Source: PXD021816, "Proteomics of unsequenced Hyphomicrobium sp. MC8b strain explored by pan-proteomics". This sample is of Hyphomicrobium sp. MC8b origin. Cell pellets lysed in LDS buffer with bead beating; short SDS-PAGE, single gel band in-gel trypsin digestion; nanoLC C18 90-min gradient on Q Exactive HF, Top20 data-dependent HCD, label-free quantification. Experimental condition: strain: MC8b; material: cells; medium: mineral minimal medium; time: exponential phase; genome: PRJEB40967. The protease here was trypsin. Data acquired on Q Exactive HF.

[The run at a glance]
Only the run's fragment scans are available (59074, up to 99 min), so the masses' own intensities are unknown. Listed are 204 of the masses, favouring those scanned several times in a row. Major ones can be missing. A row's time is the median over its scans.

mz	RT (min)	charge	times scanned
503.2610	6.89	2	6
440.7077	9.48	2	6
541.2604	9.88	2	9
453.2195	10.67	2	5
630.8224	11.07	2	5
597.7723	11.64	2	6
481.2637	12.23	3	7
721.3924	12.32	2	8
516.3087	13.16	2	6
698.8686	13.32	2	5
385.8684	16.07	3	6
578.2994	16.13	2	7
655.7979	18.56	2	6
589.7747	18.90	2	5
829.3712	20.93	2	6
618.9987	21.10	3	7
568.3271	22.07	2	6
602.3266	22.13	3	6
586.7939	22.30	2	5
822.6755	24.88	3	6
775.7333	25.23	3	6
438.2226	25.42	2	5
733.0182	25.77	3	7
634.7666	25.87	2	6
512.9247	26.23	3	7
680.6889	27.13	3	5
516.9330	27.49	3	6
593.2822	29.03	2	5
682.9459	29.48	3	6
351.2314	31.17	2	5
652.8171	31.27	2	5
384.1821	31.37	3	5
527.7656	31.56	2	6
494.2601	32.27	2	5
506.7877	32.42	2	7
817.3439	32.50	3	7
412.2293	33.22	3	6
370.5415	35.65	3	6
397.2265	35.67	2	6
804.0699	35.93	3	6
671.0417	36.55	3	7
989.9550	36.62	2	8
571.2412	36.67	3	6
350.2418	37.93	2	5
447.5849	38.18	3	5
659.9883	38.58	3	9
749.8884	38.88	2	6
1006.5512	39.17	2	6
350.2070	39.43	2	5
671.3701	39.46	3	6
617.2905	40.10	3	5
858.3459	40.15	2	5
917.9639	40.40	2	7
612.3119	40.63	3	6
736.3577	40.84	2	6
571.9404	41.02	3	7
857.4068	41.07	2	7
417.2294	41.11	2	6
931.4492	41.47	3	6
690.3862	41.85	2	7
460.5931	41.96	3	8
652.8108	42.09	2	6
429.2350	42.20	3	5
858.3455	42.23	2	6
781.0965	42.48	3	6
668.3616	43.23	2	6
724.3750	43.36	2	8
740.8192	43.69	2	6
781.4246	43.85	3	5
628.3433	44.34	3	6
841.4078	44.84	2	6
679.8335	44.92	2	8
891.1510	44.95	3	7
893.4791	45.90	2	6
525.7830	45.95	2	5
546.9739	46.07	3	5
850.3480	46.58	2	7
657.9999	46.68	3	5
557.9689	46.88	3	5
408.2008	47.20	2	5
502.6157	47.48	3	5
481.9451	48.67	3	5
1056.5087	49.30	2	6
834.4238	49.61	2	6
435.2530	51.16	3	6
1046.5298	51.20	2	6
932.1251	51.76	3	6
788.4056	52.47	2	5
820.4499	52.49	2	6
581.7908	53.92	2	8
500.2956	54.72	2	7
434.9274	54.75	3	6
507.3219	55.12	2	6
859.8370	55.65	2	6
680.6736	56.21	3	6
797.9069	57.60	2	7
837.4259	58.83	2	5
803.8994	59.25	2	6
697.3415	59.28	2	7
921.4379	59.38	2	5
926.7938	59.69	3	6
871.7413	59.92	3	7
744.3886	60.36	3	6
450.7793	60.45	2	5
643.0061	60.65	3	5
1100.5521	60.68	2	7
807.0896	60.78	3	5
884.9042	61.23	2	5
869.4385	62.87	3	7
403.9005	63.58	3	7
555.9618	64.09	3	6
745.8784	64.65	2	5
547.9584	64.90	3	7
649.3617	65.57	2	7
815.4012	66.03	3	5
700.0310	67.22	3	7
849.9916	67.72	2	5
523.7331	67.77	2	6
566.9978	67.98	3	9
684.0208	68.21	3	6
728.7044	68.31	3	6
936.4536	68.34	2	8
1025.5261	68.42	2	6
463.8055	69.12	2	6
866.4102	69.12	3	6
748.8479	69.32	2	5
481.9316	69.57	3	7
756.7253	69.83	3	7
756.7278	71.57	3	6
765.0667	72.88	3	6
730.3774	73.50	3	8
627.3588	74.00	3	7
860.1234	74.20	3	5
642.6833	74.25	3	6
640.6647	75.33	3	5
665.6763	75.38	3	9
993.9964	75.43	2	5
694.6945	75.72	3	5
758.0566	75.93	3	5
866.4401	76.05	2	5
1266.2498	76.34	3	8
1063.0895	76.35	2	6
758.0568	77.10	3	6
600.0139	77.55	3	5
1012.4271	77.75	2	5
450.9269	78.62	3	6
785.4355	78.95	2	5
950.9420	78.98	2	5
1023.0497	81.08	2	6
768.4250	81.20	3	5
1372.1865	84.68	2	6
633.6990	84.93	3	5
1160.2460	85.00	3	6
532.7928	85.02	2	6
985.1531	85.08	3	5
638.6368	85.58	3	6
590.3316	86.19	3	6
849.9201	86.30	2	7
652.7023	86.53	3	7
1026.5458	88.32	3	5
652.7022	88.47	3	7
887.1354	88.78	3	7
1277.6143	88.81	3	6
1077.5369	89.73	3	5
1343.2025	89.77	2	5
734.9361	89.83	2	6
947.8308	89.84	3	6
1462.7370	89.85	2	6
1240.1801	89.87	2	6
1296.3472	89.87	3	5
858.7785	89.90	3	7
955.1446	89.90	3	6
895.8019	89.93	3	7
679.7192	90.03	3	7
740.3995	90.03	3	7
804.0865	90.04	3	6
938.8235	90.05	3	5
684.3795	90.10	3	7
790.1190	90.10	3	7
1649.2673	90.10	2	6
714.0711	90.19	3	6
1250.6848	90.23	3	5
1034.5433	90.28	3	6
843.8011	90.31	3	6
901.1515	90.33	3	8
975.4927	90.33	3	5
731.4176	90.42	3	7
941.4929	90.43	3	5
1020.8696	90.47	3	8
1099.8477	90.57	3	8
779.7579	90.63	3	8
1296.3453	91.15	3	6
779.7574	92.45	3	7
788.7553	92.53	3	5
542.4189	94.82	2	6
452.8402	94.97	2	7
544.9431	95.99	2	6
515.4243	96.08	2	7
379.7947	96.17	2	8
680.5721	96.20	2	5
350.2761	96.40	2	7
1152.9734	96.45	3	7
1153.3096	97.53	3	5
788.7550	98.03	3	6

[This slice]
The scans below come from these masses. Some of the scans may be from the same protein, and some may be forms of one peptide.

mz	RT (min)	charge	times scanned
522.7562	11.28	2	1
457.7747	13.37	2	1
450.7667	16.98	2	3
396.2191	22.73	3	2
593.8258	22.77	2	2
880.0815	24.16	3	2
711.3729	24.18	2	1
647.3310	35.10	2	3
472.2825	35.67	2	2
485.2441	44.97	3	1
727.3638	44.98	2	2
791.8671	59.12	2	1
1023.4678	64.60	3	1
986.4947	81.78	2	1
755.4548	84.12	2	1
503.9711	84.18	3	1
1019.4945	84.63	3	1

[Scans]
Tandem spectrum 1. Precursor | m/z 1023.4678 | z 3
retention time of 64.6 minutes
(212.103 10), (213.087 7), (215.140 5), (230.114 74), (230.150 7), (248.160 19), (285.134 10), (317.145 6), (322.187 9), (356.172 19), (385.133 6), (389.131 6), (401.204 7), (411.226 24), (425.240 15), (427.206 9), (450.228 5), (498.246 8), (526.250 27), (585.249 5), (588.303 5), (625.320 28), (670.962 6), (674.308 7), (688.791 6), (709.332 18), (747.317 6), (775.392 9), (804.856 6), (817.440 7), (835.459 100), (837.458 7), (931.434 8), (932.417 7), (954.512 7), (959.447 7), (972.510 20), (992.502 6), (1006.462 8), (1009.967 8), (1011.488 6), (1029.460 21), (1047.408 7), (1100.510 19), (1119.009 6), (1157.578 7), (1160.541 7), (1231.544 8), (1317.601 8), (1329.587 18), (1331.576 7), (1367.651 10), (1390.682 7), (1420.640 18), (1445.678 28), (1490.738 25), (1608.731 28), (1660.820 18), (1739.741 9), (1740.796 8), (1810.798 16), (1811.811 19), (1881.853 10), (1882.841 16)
Best match: unassigned

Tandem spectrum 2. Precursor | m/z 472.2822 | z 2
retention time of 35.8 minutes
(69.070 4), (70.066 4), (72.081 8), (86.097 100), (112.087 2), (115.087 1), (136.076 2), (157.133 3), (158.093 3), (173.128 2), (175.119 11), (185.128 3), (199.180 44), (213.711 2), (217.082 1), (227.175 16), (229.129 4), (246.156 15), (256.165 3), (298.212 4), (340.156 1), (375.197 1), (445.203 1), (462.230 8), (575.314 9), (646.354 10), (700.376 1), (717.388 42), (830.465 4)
Best match: IIAAISEAR
How sure: very strong, 99%
Protein: Transcription elongation factor GreA (greA, A0A1I7NWJ7, Hyphomicrobium facile)
Interpreted peaks:
mz,ion
86.097,immonium L/I
199.180,a2
717.388,y7
227.175,b2
246.156,y2
175.119,y1
646.354,y6
575.314,y5
462.230,y4
298.212,b3
830.465,y8
229.129,y2-NH3
256.165,internal IAA
157.133,internal IA-CO
185.128,internal IA
158.093,y1-NH3
112.087,immonium R-NH3
217.082,internal SE
445.203,y4-NH3
375.197,y3

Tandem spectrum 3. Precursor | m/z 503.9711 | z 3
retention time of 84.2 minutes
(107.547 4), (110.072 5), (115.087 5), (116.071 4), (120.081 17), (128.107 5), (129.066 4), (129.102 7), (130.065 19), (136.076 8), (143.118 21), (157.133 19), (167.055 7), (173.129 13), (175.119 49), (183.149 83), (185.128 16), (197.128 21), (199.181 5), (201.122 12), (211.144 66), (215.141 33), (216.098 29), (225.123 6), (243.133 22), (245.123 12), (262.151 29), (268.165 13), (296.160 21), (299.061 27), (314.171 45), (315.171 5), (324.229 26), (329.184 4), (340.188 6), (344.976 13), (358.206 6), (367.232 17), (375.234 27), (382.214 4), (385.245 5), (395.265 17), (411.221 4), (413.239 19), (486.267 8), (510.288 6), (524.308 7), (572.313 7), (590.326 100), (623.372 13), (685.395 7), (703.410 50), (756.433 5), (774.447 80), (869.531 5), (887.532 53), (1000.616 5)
Best match: ELAVPIIALSQLSR
How sure: very strong, 99%
Interpreted peaks:
mz,ion
590.326,y5
183.149,internal PI-CO
774.447,y7
211.144,internal PI
887.532,y8
703.410,y6
175.119,y1
314.171,b3
215.141,a2
216.098,internal SQ
262.151,y2
375.234,y3
324.229,internal PII
243.133,b2
296.160,b3-H2O
197.128,internal VP
413.239,b4
157.133,internal LA-CO
395.265,internal PIIA
185.128,internal LA
173.129,internal LS-CO
623.372,b6
268.165,internal AVP
245.123,y2-NH3
201.122,internal LS
486.267,y4-NH3
685.395,y6-H2O
572.313,y5-H2O
510.288,b5
225.123,b2-H2O
358.206,y3-NH3
385.245,a4
1000.616,y9
756.433,y7-H2O
329.184,internal LSQ

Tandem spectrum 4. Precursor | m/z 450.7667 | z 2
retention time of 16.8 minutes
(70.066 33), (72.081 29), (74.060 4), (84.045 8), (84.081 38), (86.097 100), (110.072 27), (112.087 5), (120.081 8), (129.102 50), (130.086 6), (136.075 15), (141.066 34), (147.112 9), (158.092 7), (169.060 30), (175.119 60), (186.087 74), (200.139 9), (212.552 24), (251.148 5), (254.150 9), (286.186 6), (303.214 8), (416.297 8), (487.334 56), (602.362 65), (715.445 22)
Best match: ANIDALKR
How sure: very strong, 99%
Protein: S-methyl-5'-thioadenosine phosphorylase (mtnP, N0B9E2, Hyphomicrobium denitrificans)
Interpreted peaks:
mz,ion
86.097,immonium L/I
186.087,b2
602.362,y5
175.119,y1
487.334,y4
84.081,immonium K-NH3
169.060,b2-NH3
715.445,y6
416.297,y3
303.214,y2
158.092,a2
286.186,y2-NH3
112.087,immonium R-NH3

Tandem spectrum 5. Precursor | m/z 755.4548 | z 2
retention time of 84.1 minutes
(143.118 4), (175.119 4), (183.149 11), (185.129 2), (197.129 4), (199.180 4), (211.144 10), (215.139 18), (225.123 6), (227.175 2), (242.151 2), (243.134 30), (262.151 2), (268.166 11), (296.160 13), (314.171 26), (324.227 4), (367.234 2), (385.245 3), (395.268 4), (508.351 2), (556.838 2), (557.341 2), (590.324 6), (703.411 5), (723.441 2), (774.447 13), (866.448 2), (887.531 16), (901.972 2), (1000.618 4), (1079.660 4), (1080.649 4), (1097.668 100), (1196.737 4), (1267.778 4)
Same neutral mass as scan 3, in a different charge state and at about the same time. Recurring here: scan 3's b3, y1, y2, y5, y6, y7, y8 and y9.
Best match: ELAVPIIALSQLSR
How sure: very strong, 99%
Interpreted peaks:
mz,ion
1097.668,y10
243.134,b2
314.171,b3
215.139,a2
887.531,y8
774.447,y7
296.160,b3-H2O
183.149,internal PI-CO
268.166,internal AVP
211.144,internal PI
590.324,y5
225.123,b2-H2O
703.411,y6
395.268,internal PIIA
175.119,y1
1079.660,y10-H2O
197.129,internal VP
324.227,internal PII
1080.649,y10-NH3
1000.618,y9
199.180,internal II-CO
1196.737,y11
1267.778,y12
385.245,internal IALS
508.351,internal PIIAL
185.129,internal LA
227.175,internal II
262.151,y2
242.151,internal QL

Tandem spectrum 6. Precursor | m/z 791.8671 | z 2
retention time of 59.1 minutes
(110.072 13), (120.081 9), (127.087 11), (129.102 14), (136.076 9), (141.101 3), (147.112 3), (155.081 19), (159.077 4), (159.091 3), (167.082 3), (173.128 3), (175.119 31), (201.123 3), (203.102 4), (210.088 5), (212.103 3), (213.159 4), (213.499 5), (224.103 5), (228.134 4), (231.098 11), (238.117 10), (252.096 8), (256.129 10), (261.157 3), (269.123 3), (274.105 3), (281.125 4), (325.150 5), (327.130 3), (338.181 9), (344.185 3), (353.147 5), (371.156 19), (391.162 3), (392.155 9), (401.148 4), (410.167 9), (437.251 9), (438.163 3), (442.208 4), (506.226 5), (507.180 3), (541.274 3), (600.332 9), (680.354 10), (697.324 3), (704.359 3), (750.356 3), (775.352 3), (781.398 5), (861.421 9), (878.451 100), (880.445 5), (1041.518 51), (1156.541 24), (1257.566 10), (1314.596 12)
Best match: NGPGTDYPTGWVYR
How sure: very strong, 99%
Protein: SH3b domain-containing protein (HYPDE_41638, N0BIP6, Hyphomicrobium denitrificans)
Interpreted peaks:
mz,ion
878.451,y7
1041.518,y8
175.119,y1
1156.541,y9
155.081,internal GP
371.156,internal PGTD
1314.596,y11
127.087,internal GP-CO
1257.566,y10
238.117,internal PGT-H2O
680.354,y5
256.129,internal PGT
861.421,y7-NH3
437.251,y3
410.167,b5-NH3
136.076,immonium Y
338.181,y2
252.096,b3-NH3
781.398,y6
442.208,internal PTGW
159.077,internal GT
269.123,b3
159.091,immonium W
541.274,internal PTGWV
274.105,internal GTD
697.324,y12-H2O++
212.103,internal GPG

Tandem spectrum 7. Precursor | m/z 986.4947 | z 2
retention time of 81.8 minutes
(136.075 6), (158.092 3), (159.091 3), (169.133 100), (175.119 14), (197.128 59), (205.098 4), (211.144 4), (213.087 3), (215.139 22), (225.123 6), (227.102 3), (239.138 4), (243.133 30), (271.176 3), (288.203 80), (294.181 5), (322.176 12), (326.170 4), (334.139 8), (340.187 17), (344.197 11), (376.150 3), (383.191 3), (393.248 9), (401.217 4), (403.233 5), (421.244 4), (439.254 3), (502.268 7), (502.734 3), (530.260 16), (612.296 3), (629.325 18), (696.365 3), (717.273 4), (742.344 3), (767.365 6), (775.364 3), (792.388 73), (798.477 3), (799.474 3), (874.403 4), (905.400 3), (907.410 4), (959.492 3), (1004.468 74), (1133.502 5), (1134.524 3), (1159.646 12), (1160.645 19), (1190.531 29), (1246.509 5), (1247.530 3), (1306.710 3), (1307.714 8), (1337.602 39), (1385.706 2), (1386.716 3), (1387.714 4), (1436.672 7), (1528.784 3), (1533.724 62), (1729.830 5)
Best match: ELPVPVFGEPDYPEDLR
How sure: strong, 90%
Interpreted peaks:
mz,ion
169.133,internal PV-CO
288.203,y2
1004.468,y8
792.388,y6
1533.724,y13
197.128,internal PV
1337.602,y11
243.133,b2
1190.531,y10
215.139,a2
629.325,y5
340.187,b3
530.260,internal PVFGE
175.119,y1
322.176,b3-H2O
344.197,internal PVF
393.248,internal PVPV
334.139,internal FGE
1436.672,y12
767.365,y13++
136.075,immonium Y
225.123,b2-H2O
1133.502,y9
294.181,internal PVP
1729.830,y15
403.233,y3
907.410,y7
205.098,internal FG
421.244,b4-H2O
717.273,internal PDYPED
211.144,internal LP
401.217,internal PVFG
271.176,y2-NH3
502.734,y8++
439.254,b4
612.296,y5-NH3
158.092,y1-NH3
227.102,internal EP
376.150,internal PDY
775.364,y6-NH3
213.087,internal PD

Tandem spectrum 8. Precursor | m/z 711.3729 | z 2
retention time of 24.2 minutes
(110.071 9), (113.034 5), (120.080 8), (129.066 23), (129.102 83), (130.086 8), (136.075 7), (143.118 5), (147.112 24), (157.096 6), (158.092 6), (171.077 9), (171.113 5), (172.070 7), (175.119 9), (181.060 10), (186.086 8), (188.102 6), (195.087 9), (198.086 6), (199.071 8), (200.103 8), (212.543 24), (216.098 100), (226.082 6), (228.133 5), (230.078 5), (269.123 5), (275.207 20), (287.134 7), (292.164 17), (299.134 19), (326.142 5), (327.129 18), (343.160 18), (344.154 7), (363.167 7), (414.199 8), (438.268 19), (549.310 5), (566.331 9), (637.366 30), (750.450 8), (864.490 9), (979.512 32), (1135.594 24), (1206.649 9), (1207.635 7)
Best match: TNAGVDNIAQYKK
How sure: very strong, 99%
Protein: Putative proteasome-type protease (SAMN04488557_3095, A0A1I7NRR3, Hyphomicrobium facile)
Interpreted peaks:
mz,ion
216.098,b2
129.102,y1-H2O
979.512,y8
637.366,y5
1135.594,y10
147.112,y1
129.066,internal AG
275.207,y2
438.268,y3
343.160,internal DNI
327.129,b4-NH3
292.164,internal YK
566.331,y4
864.490,y7
1206.649,y11
750.450,y6
414.199,internal DNIA
186.086,internal NA
199.071,b2-NH3
130.086,y1-NH3
200.103,internal AQ
287.134,b3
136.075,immonium Y
344.154,b4
363.167,internal AQY
188.102,a2
198.086,b2-H2O
158.092,internal NA-CO
157.096,internal GV
549.310,y4-NH3
269.123,b3-H2O
230.078,internal DN
228.133,internal NI
326.142,b4-H2O

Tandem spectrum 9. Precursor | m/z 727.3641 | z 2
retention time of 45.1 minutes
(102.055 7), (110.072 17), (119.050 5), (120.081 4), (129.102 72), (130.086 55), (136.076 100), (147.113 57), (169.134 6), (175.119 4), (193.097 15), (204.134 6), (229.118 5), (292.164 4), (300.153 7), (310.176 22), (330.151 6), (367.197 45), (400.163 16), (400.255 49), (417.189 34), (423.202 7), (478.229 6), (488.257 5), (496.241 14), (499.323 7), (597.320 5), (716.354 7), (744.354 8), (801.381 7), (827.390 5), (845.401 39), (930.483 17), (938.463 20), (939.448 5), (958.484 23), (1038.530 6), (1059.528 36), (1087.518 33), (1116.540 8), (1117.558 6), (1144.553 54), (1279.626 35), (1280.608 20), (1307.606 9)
Best match: MERVPMTLEGYK
How sure: weak, 50%
Close rivals: MERVPMTIEGYK, weak, 50%
Protein: Transcription elongation factor GreA (greA, A0A1I7NWJ7, Hyphomicrobium facile)
Interpreted peaks, assuming the first:
mz,ion
136.076,immonium Y
129.102,y1-H2O
147.113,y1
130.086,y1-NH3
1144.553,b10
367.197,y3
845.401,b7
1059.528,a9
417.189,b3
1087.518,b9
958.484,b8
310.176,y2
938.463,y8
930.483,a8
400.163,b3-NH3
496.241,y4
1307.606,b11
744.354,b6
423.202,b7++
300.153,internal LEG
102.055,immonium E
716.354,a6
478.229,y4-H2O
330.151,internal PMT
597.320,y10++
827.390,b7-H2O
292.164,y2-H2O

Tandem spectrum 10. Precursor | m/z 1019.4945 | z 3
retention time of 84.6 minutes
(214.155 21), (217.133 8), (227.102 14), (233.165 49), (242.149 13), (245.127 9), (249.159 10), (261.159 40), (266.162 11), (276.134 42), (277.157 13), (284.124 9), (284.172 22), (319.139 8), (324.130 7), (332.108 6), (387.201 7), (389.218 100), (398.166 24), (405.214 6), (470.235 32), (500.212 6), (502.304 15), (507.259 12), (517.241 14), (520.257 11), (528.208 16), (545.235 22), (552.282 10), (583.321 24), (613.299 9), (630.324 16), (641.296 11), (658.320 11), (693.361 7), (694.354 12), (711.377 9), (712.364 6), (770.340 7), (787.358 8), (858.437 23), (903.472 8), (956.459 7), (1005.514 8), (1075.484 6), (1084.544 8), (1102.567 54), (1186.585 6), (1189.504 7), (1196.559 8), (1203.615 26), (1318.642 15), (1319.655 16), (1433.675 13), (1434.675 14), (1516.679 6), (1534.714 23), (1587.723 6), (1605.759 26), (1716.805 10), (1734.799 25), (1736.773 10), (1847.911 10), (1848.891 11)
Best match: LFQIYPEGNFIEATDDTPFFQIGEHK
How sure: very strong, 99%
Protein: Putative proteasome-type protease (SAMN04488557_3095, A0A1I7NRR3, Hyphomicrobium facile)
Interpreted peaks:
mz,ion
389.218,b3
1102.567,y9
233.165,a2
276.134,internal FQ
261.159,b2
470.235,y4
1605.759,y14
1203.615,y10
1734.799,y15
398.166,internal PEGN
583.321,y5
1534.714,y13
284.172,y2
545.235,internal PEGNF
214.155,internal QI-CO
1319.655,y11 M+1
502.304,b4
1318.642,y11
227.102,internal PE
1434.675,y12 M+1
242.149,internal QI
277.157,internal IY
1433.675,y12
694.354,y6-NH3
266.162,y2-H2O
520.257,internal PFFQ
658.320,internal PEGNFI
249.159,internal IY-CO
552.282,internal FQIY
245.127,internal PF
284.124,internal PEG
711.377,y6
1005.514,y8
217.133,internal PF-CO
1196.559,y21++
319.139,internal GNF
324.130,internal GEH
693.361,y6-H2O
405.214,internal QIY
332.108,internal TDD
1186.585,y10-NH3

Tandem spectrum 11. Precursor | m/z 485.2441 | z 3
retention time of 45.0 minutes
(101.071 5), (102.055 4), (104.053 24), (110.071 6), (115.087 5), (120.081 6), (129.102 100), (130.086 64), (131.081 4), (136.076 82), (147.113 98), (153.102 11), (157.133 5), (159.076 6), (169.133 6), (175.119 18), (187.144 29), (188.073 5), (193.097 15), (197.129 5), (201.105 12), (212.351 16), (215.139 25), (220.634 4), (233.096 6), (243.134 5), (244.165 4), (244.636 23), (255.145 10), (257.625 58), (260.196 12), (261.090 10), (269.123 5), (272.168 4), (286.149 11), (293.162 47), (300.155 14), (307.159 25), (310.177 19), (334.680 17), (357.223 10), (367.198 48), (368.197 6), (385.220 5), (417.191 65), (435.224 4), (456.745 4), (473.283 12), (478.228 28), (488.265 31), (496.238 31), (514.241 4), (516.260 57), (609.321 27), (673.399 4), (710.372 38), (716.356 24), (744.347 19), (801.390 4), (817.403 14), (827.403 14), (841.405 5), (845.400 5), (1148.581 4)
Best match: MERVPMTLEGYK
How sure: weak, 50%
Close rivals: MERVPMTIEGYK, weak, 50%
Protein: Transcription elongation factor GreA (greA, A0A1I7NWJ7, Hyphomicrobium facile)
Interpreted peaks, assuming the first:
mz,ion
129.102,y1-H2O
147.113,y1
136.076,immonium Y
417.191,b3
130.086,y1-NH3
516.260,b4
367.198,y3
710.372,y6
496.238,y4
488.265,a4
187.144,internal TL-CO
478.228,y4-H2O
609.321,y5
307.159,b5++
215.139,internal TL
716.356,a6
104.053,immonium M
310.177,y2
744.347,b6
817.403,a7
300.155,internal LEG
286.149,internal ER
261.090,b2
233.096,a2
169.133,internal VP-CO
845.400,b7
197.129,internal VP
841.405,y7
243.134,internal LE
385.220,internal ERV
102.055,immonium E

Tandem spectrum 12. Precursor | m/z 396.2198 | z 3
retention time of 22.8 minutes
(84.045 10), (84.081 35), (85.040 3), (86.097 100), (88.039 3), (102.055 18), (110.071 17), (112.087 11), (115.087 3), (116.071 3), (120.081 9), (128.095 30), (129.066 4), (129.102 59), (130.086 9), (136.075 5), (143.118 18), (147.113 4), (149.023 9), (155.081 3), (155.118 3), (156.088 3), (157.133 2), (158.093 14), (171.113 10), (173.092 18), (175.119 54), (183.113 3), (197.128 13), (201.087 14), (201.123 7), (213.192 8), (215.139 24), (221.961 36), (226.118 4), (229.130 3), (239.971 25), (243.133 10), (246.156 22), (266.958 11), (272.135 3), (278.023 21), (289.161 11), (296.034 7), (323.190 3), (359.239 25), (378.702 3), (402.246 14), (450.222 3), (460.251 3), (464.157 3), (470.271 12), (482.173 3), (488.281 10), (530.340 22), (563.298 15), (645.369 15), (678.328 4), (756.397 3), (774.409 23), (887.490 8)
Best match: VAEIEDKINR
How sure: weak, 50%
Close rivals: VAELEDKINR, weak, 50%
Protein: Transcription elongation factor GreA (greA, A0A1I7NWJ7, Hyphomicrobium facile)
Interpreted peaks, assuming the first:
mz,ion
86.097,immonium L/I
175.119,y1
84.081,immonium K-NH3
774.409,y6
530.340,y4
143.118,a2
102.055,immonium E
645.369,y5
158.093,y1-NH3
402.246,y3
289.161,y2
112.087,immonium R-NH3
84.045,immonium E-H2O
171.113,b2
887.490,y7
323.190,y5++
88.039,immonium D
378.702,y6-H2O++
756.397,y6-H2O
272.135,y2-NH3

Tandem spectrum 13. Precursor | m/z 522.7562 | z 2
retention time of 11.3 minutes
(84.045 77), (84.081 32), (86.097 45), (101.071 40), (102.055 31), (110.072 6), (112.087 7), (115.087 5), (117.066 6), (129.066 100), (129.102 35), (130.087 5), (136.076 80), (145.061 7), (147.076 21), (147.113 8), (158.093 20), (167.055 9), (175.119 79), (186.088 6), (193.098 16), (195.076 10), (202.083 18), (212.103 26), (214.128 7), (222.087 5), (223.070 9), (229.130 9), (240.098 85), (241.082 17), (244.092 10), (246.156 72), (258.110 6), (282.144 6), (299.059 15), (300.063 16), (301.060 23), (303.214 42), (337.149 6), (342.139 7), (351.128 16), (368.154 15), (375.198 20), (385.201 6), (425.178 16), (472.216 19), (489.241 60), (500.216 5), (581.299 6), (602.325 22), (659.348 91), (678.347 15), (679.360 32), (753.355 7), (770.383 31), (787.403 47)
Best match: EQQGLNEAR
How sure: very strong, 99%
Protein: Transcription elongation factor GreA (greA, A0A1I7NWJ7, Hyphomicrobium facile)
Interpreted peaks:
mz,ion
659.348,y6
240.098,b2-H2O
175.119,y1
84.045,immonium E-H2O
246.156,y2
489.241,y4
787.403,y7
86.097,immonium L/I
101.071,immonium Q
102.055,a1
770.383,y7-NH3
602.325,y5
158.093,y1-NH3
375.198,y3
472.216,y4-NH3
241.082,b2-NH3
425.178,b4-H2O
368.154,b3-H2O
244.092,internal NE
229.130,y2-NH3
112.087,immonium R-NH3
258.110,b2
186.088,internal QG
385.201,y7-H2O++

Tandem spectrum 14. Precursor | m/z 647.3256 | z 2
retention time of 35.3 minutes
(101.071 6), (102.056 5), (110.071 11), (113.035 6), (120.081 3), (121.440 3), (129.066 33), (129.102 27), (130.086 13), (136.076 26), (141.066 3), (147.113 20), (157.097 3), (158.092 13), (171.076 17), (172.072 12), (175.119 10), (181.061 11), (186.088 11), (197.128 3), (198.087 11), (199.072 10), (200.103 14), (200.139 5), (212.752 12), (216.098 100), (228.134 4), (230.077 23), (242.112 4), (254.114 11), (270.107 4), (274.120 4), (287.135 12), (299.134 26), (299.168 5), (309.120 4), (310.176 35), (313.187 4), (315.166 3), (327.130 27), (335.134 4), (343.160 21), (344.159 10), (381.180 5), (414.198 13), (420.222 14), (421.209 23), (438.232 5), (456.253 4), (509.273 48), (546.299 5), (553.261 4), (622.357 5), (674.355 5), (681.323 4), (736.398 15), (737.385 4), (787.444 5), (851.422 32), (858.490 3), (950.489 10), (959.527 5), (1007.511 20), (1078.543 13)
Compared with scan 8, the neutral mass is about 128.09 Da lighter. Recurring here: scan 8's b2, b3, b4 and y1. Shifted by that mass: that scan's y3 to 310.176 (y2 here), y4 to 438.232 (y3 here), y5 to 509.273 (y4 here), y6 to 622.357 (y5 here), y7 to 736.398 (y6 here).
Best match: TNAGVDNIAQYK
How sure: very strong, 99%
Protein: Putative proteasome-type protease (SAMN04488557_3095, A0A1I7NRR3, Hyphomicrobium facile)
Interpreted peaks:
mz,ion
216.098,b2
509.273,y4
310.176,y2
129.066,internal AG
851.422,y7
327.130,b4-NH3
129.102,y1-H2O
136.076,immonium Y
230.077,internal DN
421.209,y3-NH3
343.160,internal DNI
1007.511,y9
147.113,y1
736.398,y6
200.103,internal AQ
420.222,y3-H2O
1078.543,y10
130.086,y1-NH3
414.198,internal DNIA
158.092,internal NA-CO
287.135,b3
186.088,internal NA
198.087,b2-H2O
344.159,b4
950.489,y8
199.072,b2-NH3
101.071,immonium Q
438.232,y3
622.357,y5
200.139,internal NI-CO
299.168,internal NIA
270.107,b3-NH3
228.134,internal NI
313.187,internal IAQ
157.097,internal GV
Probable second peptide in the scan: NGYTAIQVGGGTR, charge 2, m/z 647.33; its peaks: b2 172.072, y1 175.119, b3 335.134, y6 546.299, y7 674.355, y8 787.444, y10 959.527

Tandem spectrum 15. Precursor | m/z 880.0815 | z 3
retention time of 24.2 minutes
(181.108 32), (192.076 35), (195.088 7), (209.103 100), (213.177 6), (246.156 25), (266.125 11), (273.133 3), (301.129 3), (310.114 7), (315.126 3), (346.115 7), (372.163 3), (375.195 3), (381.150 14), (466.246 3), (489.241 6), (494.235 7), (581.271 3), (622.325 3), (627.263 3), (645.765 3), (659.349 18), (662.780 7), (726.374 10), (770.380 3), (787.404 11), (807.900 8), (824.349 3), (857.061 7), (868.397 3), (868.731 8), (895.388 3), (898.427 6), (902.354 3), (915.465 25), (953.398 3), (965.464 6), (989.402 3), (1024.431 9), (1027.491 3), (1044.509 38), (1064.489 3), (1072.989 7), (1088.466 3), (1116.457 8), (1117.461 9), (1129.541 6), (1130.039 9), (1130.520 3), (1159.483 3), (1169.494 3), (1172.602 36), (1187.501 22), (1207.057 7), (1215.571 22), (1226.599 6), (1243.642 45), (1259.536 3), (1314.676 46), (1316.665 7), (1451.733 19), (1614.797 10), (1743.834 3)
Compared with scan 13, this peptide measures about 1593.72 Da heavier. Recurring here: that scan's y2, y3, y4, y6 and y7.
Best match: AHGDLSENAEYHAAKEQQGLNEAR
How sure: very strong, 99%
Protein: Transcription elongation factor GreA (greA, A0A1I7NWJ7, Hyphomicrobium facile)
Interpreted peaks:
mz,ion
209.103,b2
1314.676,y12
1243.642,y11
1044.509,y9
1172.602,y10
181.108,a2
915.465,y8
246.156,y2
1215.571,y22++
1187.501,b11
1451.733,y13
659.349,y6
381.150,b4
266.125,b3
787.404,y7
1614.797,y14
726.374,y13++
1130.039,y20++ M+1
1024.431,b10
807.900,y14++
494.235,b5
1207.057,y22-NH3++
310.114,internal HGD
662.780,b12++
1072.989,y19++
195.088,internal HG
1226.599,y11-NH3
1129.541,y20++
489.241,y4
898.427,y8-NH3
273.133,internal YH-CO
770.380,y7-NH3
824.349,b8
1743.834,y15
622.325,y11++
1064.489,y19-NH3++
895.388,b9
1027.491,y9-NH3
375.195,y3
301.129,internal YH
581.271,b6
1169.494,b11-H2O

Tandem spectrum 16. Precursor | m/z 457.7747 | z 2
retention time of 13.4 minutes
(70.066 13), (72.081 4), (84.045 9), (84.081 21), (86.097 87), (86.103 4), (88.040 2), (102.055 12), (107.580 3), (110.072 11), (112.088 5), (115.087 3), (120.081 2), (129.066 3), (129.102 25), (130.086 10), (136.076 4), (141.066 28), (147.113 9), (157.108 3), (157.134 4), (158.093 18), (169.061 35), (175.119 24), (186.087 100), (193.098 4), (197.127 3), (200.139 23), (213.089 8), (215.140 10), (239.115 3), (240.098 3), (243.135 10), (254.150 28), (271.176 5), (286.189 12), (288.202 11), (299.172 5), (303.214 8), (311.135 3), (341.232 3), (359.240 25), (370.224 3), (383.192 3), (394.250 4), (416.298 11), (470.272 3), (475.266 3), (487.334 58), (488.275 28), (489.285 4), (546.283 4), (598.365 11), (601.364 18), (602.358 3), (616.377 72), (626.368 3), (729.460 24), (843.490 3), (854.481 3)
Best match: unassigned

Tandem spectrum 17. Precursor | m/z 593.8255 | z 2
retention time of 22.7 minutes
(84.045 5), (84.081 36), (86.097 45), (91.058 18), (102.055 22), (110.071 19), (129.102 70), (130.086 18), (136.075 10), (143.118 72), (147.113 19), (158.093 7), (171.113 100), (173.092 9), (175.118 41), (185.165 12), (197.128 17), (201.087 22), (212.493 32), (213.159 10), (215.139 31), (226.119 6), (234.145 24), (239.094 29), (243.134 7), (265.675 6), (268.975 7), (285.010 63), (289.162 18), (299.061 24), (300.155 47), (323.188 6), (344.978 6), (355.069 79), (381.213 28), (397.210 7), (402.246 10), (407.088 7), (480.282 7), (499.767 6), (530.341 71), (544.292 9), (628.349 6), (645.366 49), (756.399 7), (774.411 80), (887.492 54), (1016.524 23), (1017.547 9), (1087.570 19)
Best match: VAEIEDKINR
How sure: weak, 50%
Close rivals: VAELEDKINR, weak, 50%
Protein: Transcription elongation factor GreA (greA, A0A1I7NWJ7, Hyphomicrobium facile)
Interpreted peaks, assuming the first:
mz,ion
171.113,b2
774.411,y6
143.118,a2
530.341,y4
887.492,y7
645.366,y5
300.155,b3
86.097,immonium L/I
175.118,y1
84.081,immonium K-NH3
215.139,internal EI-CO
1016.524,y8
102.055,immonium E
201.087,internal AE
1087.570,y9
289.162,y2
402.246,y3
173.092,internal AE-CO
544.292,y9++
158.093,y1-NH3
243.134,internal EI
756.399,y6-H2O
499.767,y8-H2O++
628.349,y5-NH3
323.188,y5++
84.045,immonium E-H2O

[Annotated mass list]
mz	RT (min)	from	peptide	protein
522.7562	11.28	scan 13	EQQGLNEAR	greA
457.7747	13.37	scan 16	unassigned	-
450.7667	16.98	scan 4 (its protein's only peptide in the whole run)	ANIDALKR	mtnP (rests on one peptide)
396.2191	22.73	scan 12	VAEIEDKINR (I or L uncertain)	greA
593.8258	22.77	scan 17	VAEIEDKINR (I or L uncertain)	greA
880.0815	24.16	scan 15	AHGDLSENAEYHAAKEQQGLNEAR	greA
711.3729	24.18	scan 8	TNAGVDNIAQYKK	Putative proteasome-type protease (A0A1I7NRR3)
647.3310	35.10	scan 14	TNAGVDNIAQYK	Putative proteasome-type protease (A0A1I7NRR3)
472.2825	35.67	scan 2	IIAAISEAR	greA
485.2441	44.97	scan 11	MERVPMTLEGYK (I or L uncertain)	greA
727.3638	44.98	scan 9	MERVPMTLEGYK (I or L uncertain)	greA
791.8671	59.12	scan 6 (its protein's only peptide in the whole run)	NGPGTDYPTGWVYR	SH3b domain-containing protein (N0BIP6) (rests on one peptide)
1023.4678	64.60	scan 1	unassigned	-
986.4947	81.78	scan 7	ELPVPVFGEPDYPEDLR	-
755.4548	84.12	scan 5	ELAVPIIALSQLSR	-
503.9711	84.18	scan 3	ELAVPIIALSQLSR	-
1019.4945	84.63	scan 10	LFQIYPEGNFIEATDDTPFFQIGEHK	Putative proteasome-type protease (A0A1I7NRR3)

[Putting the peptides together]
- Scans 2, 9, 11, 12, 13, 15 and 17: 5 peptides of Transcription elongation factor GreA (greA, A0A1I7NWJ7, Hyphomicrobium facile). These scans cover residues 1-12 and 29-71 of its 157 residues.
- Scans 8, 10 and 14: 3 peptides of Putative proteasome-type protease (SAMN04488557_3095, A0A1I7NRR3, Hyphomicrobium facile). These scans cover residues 21-33 and 131-156 of its 245 residues.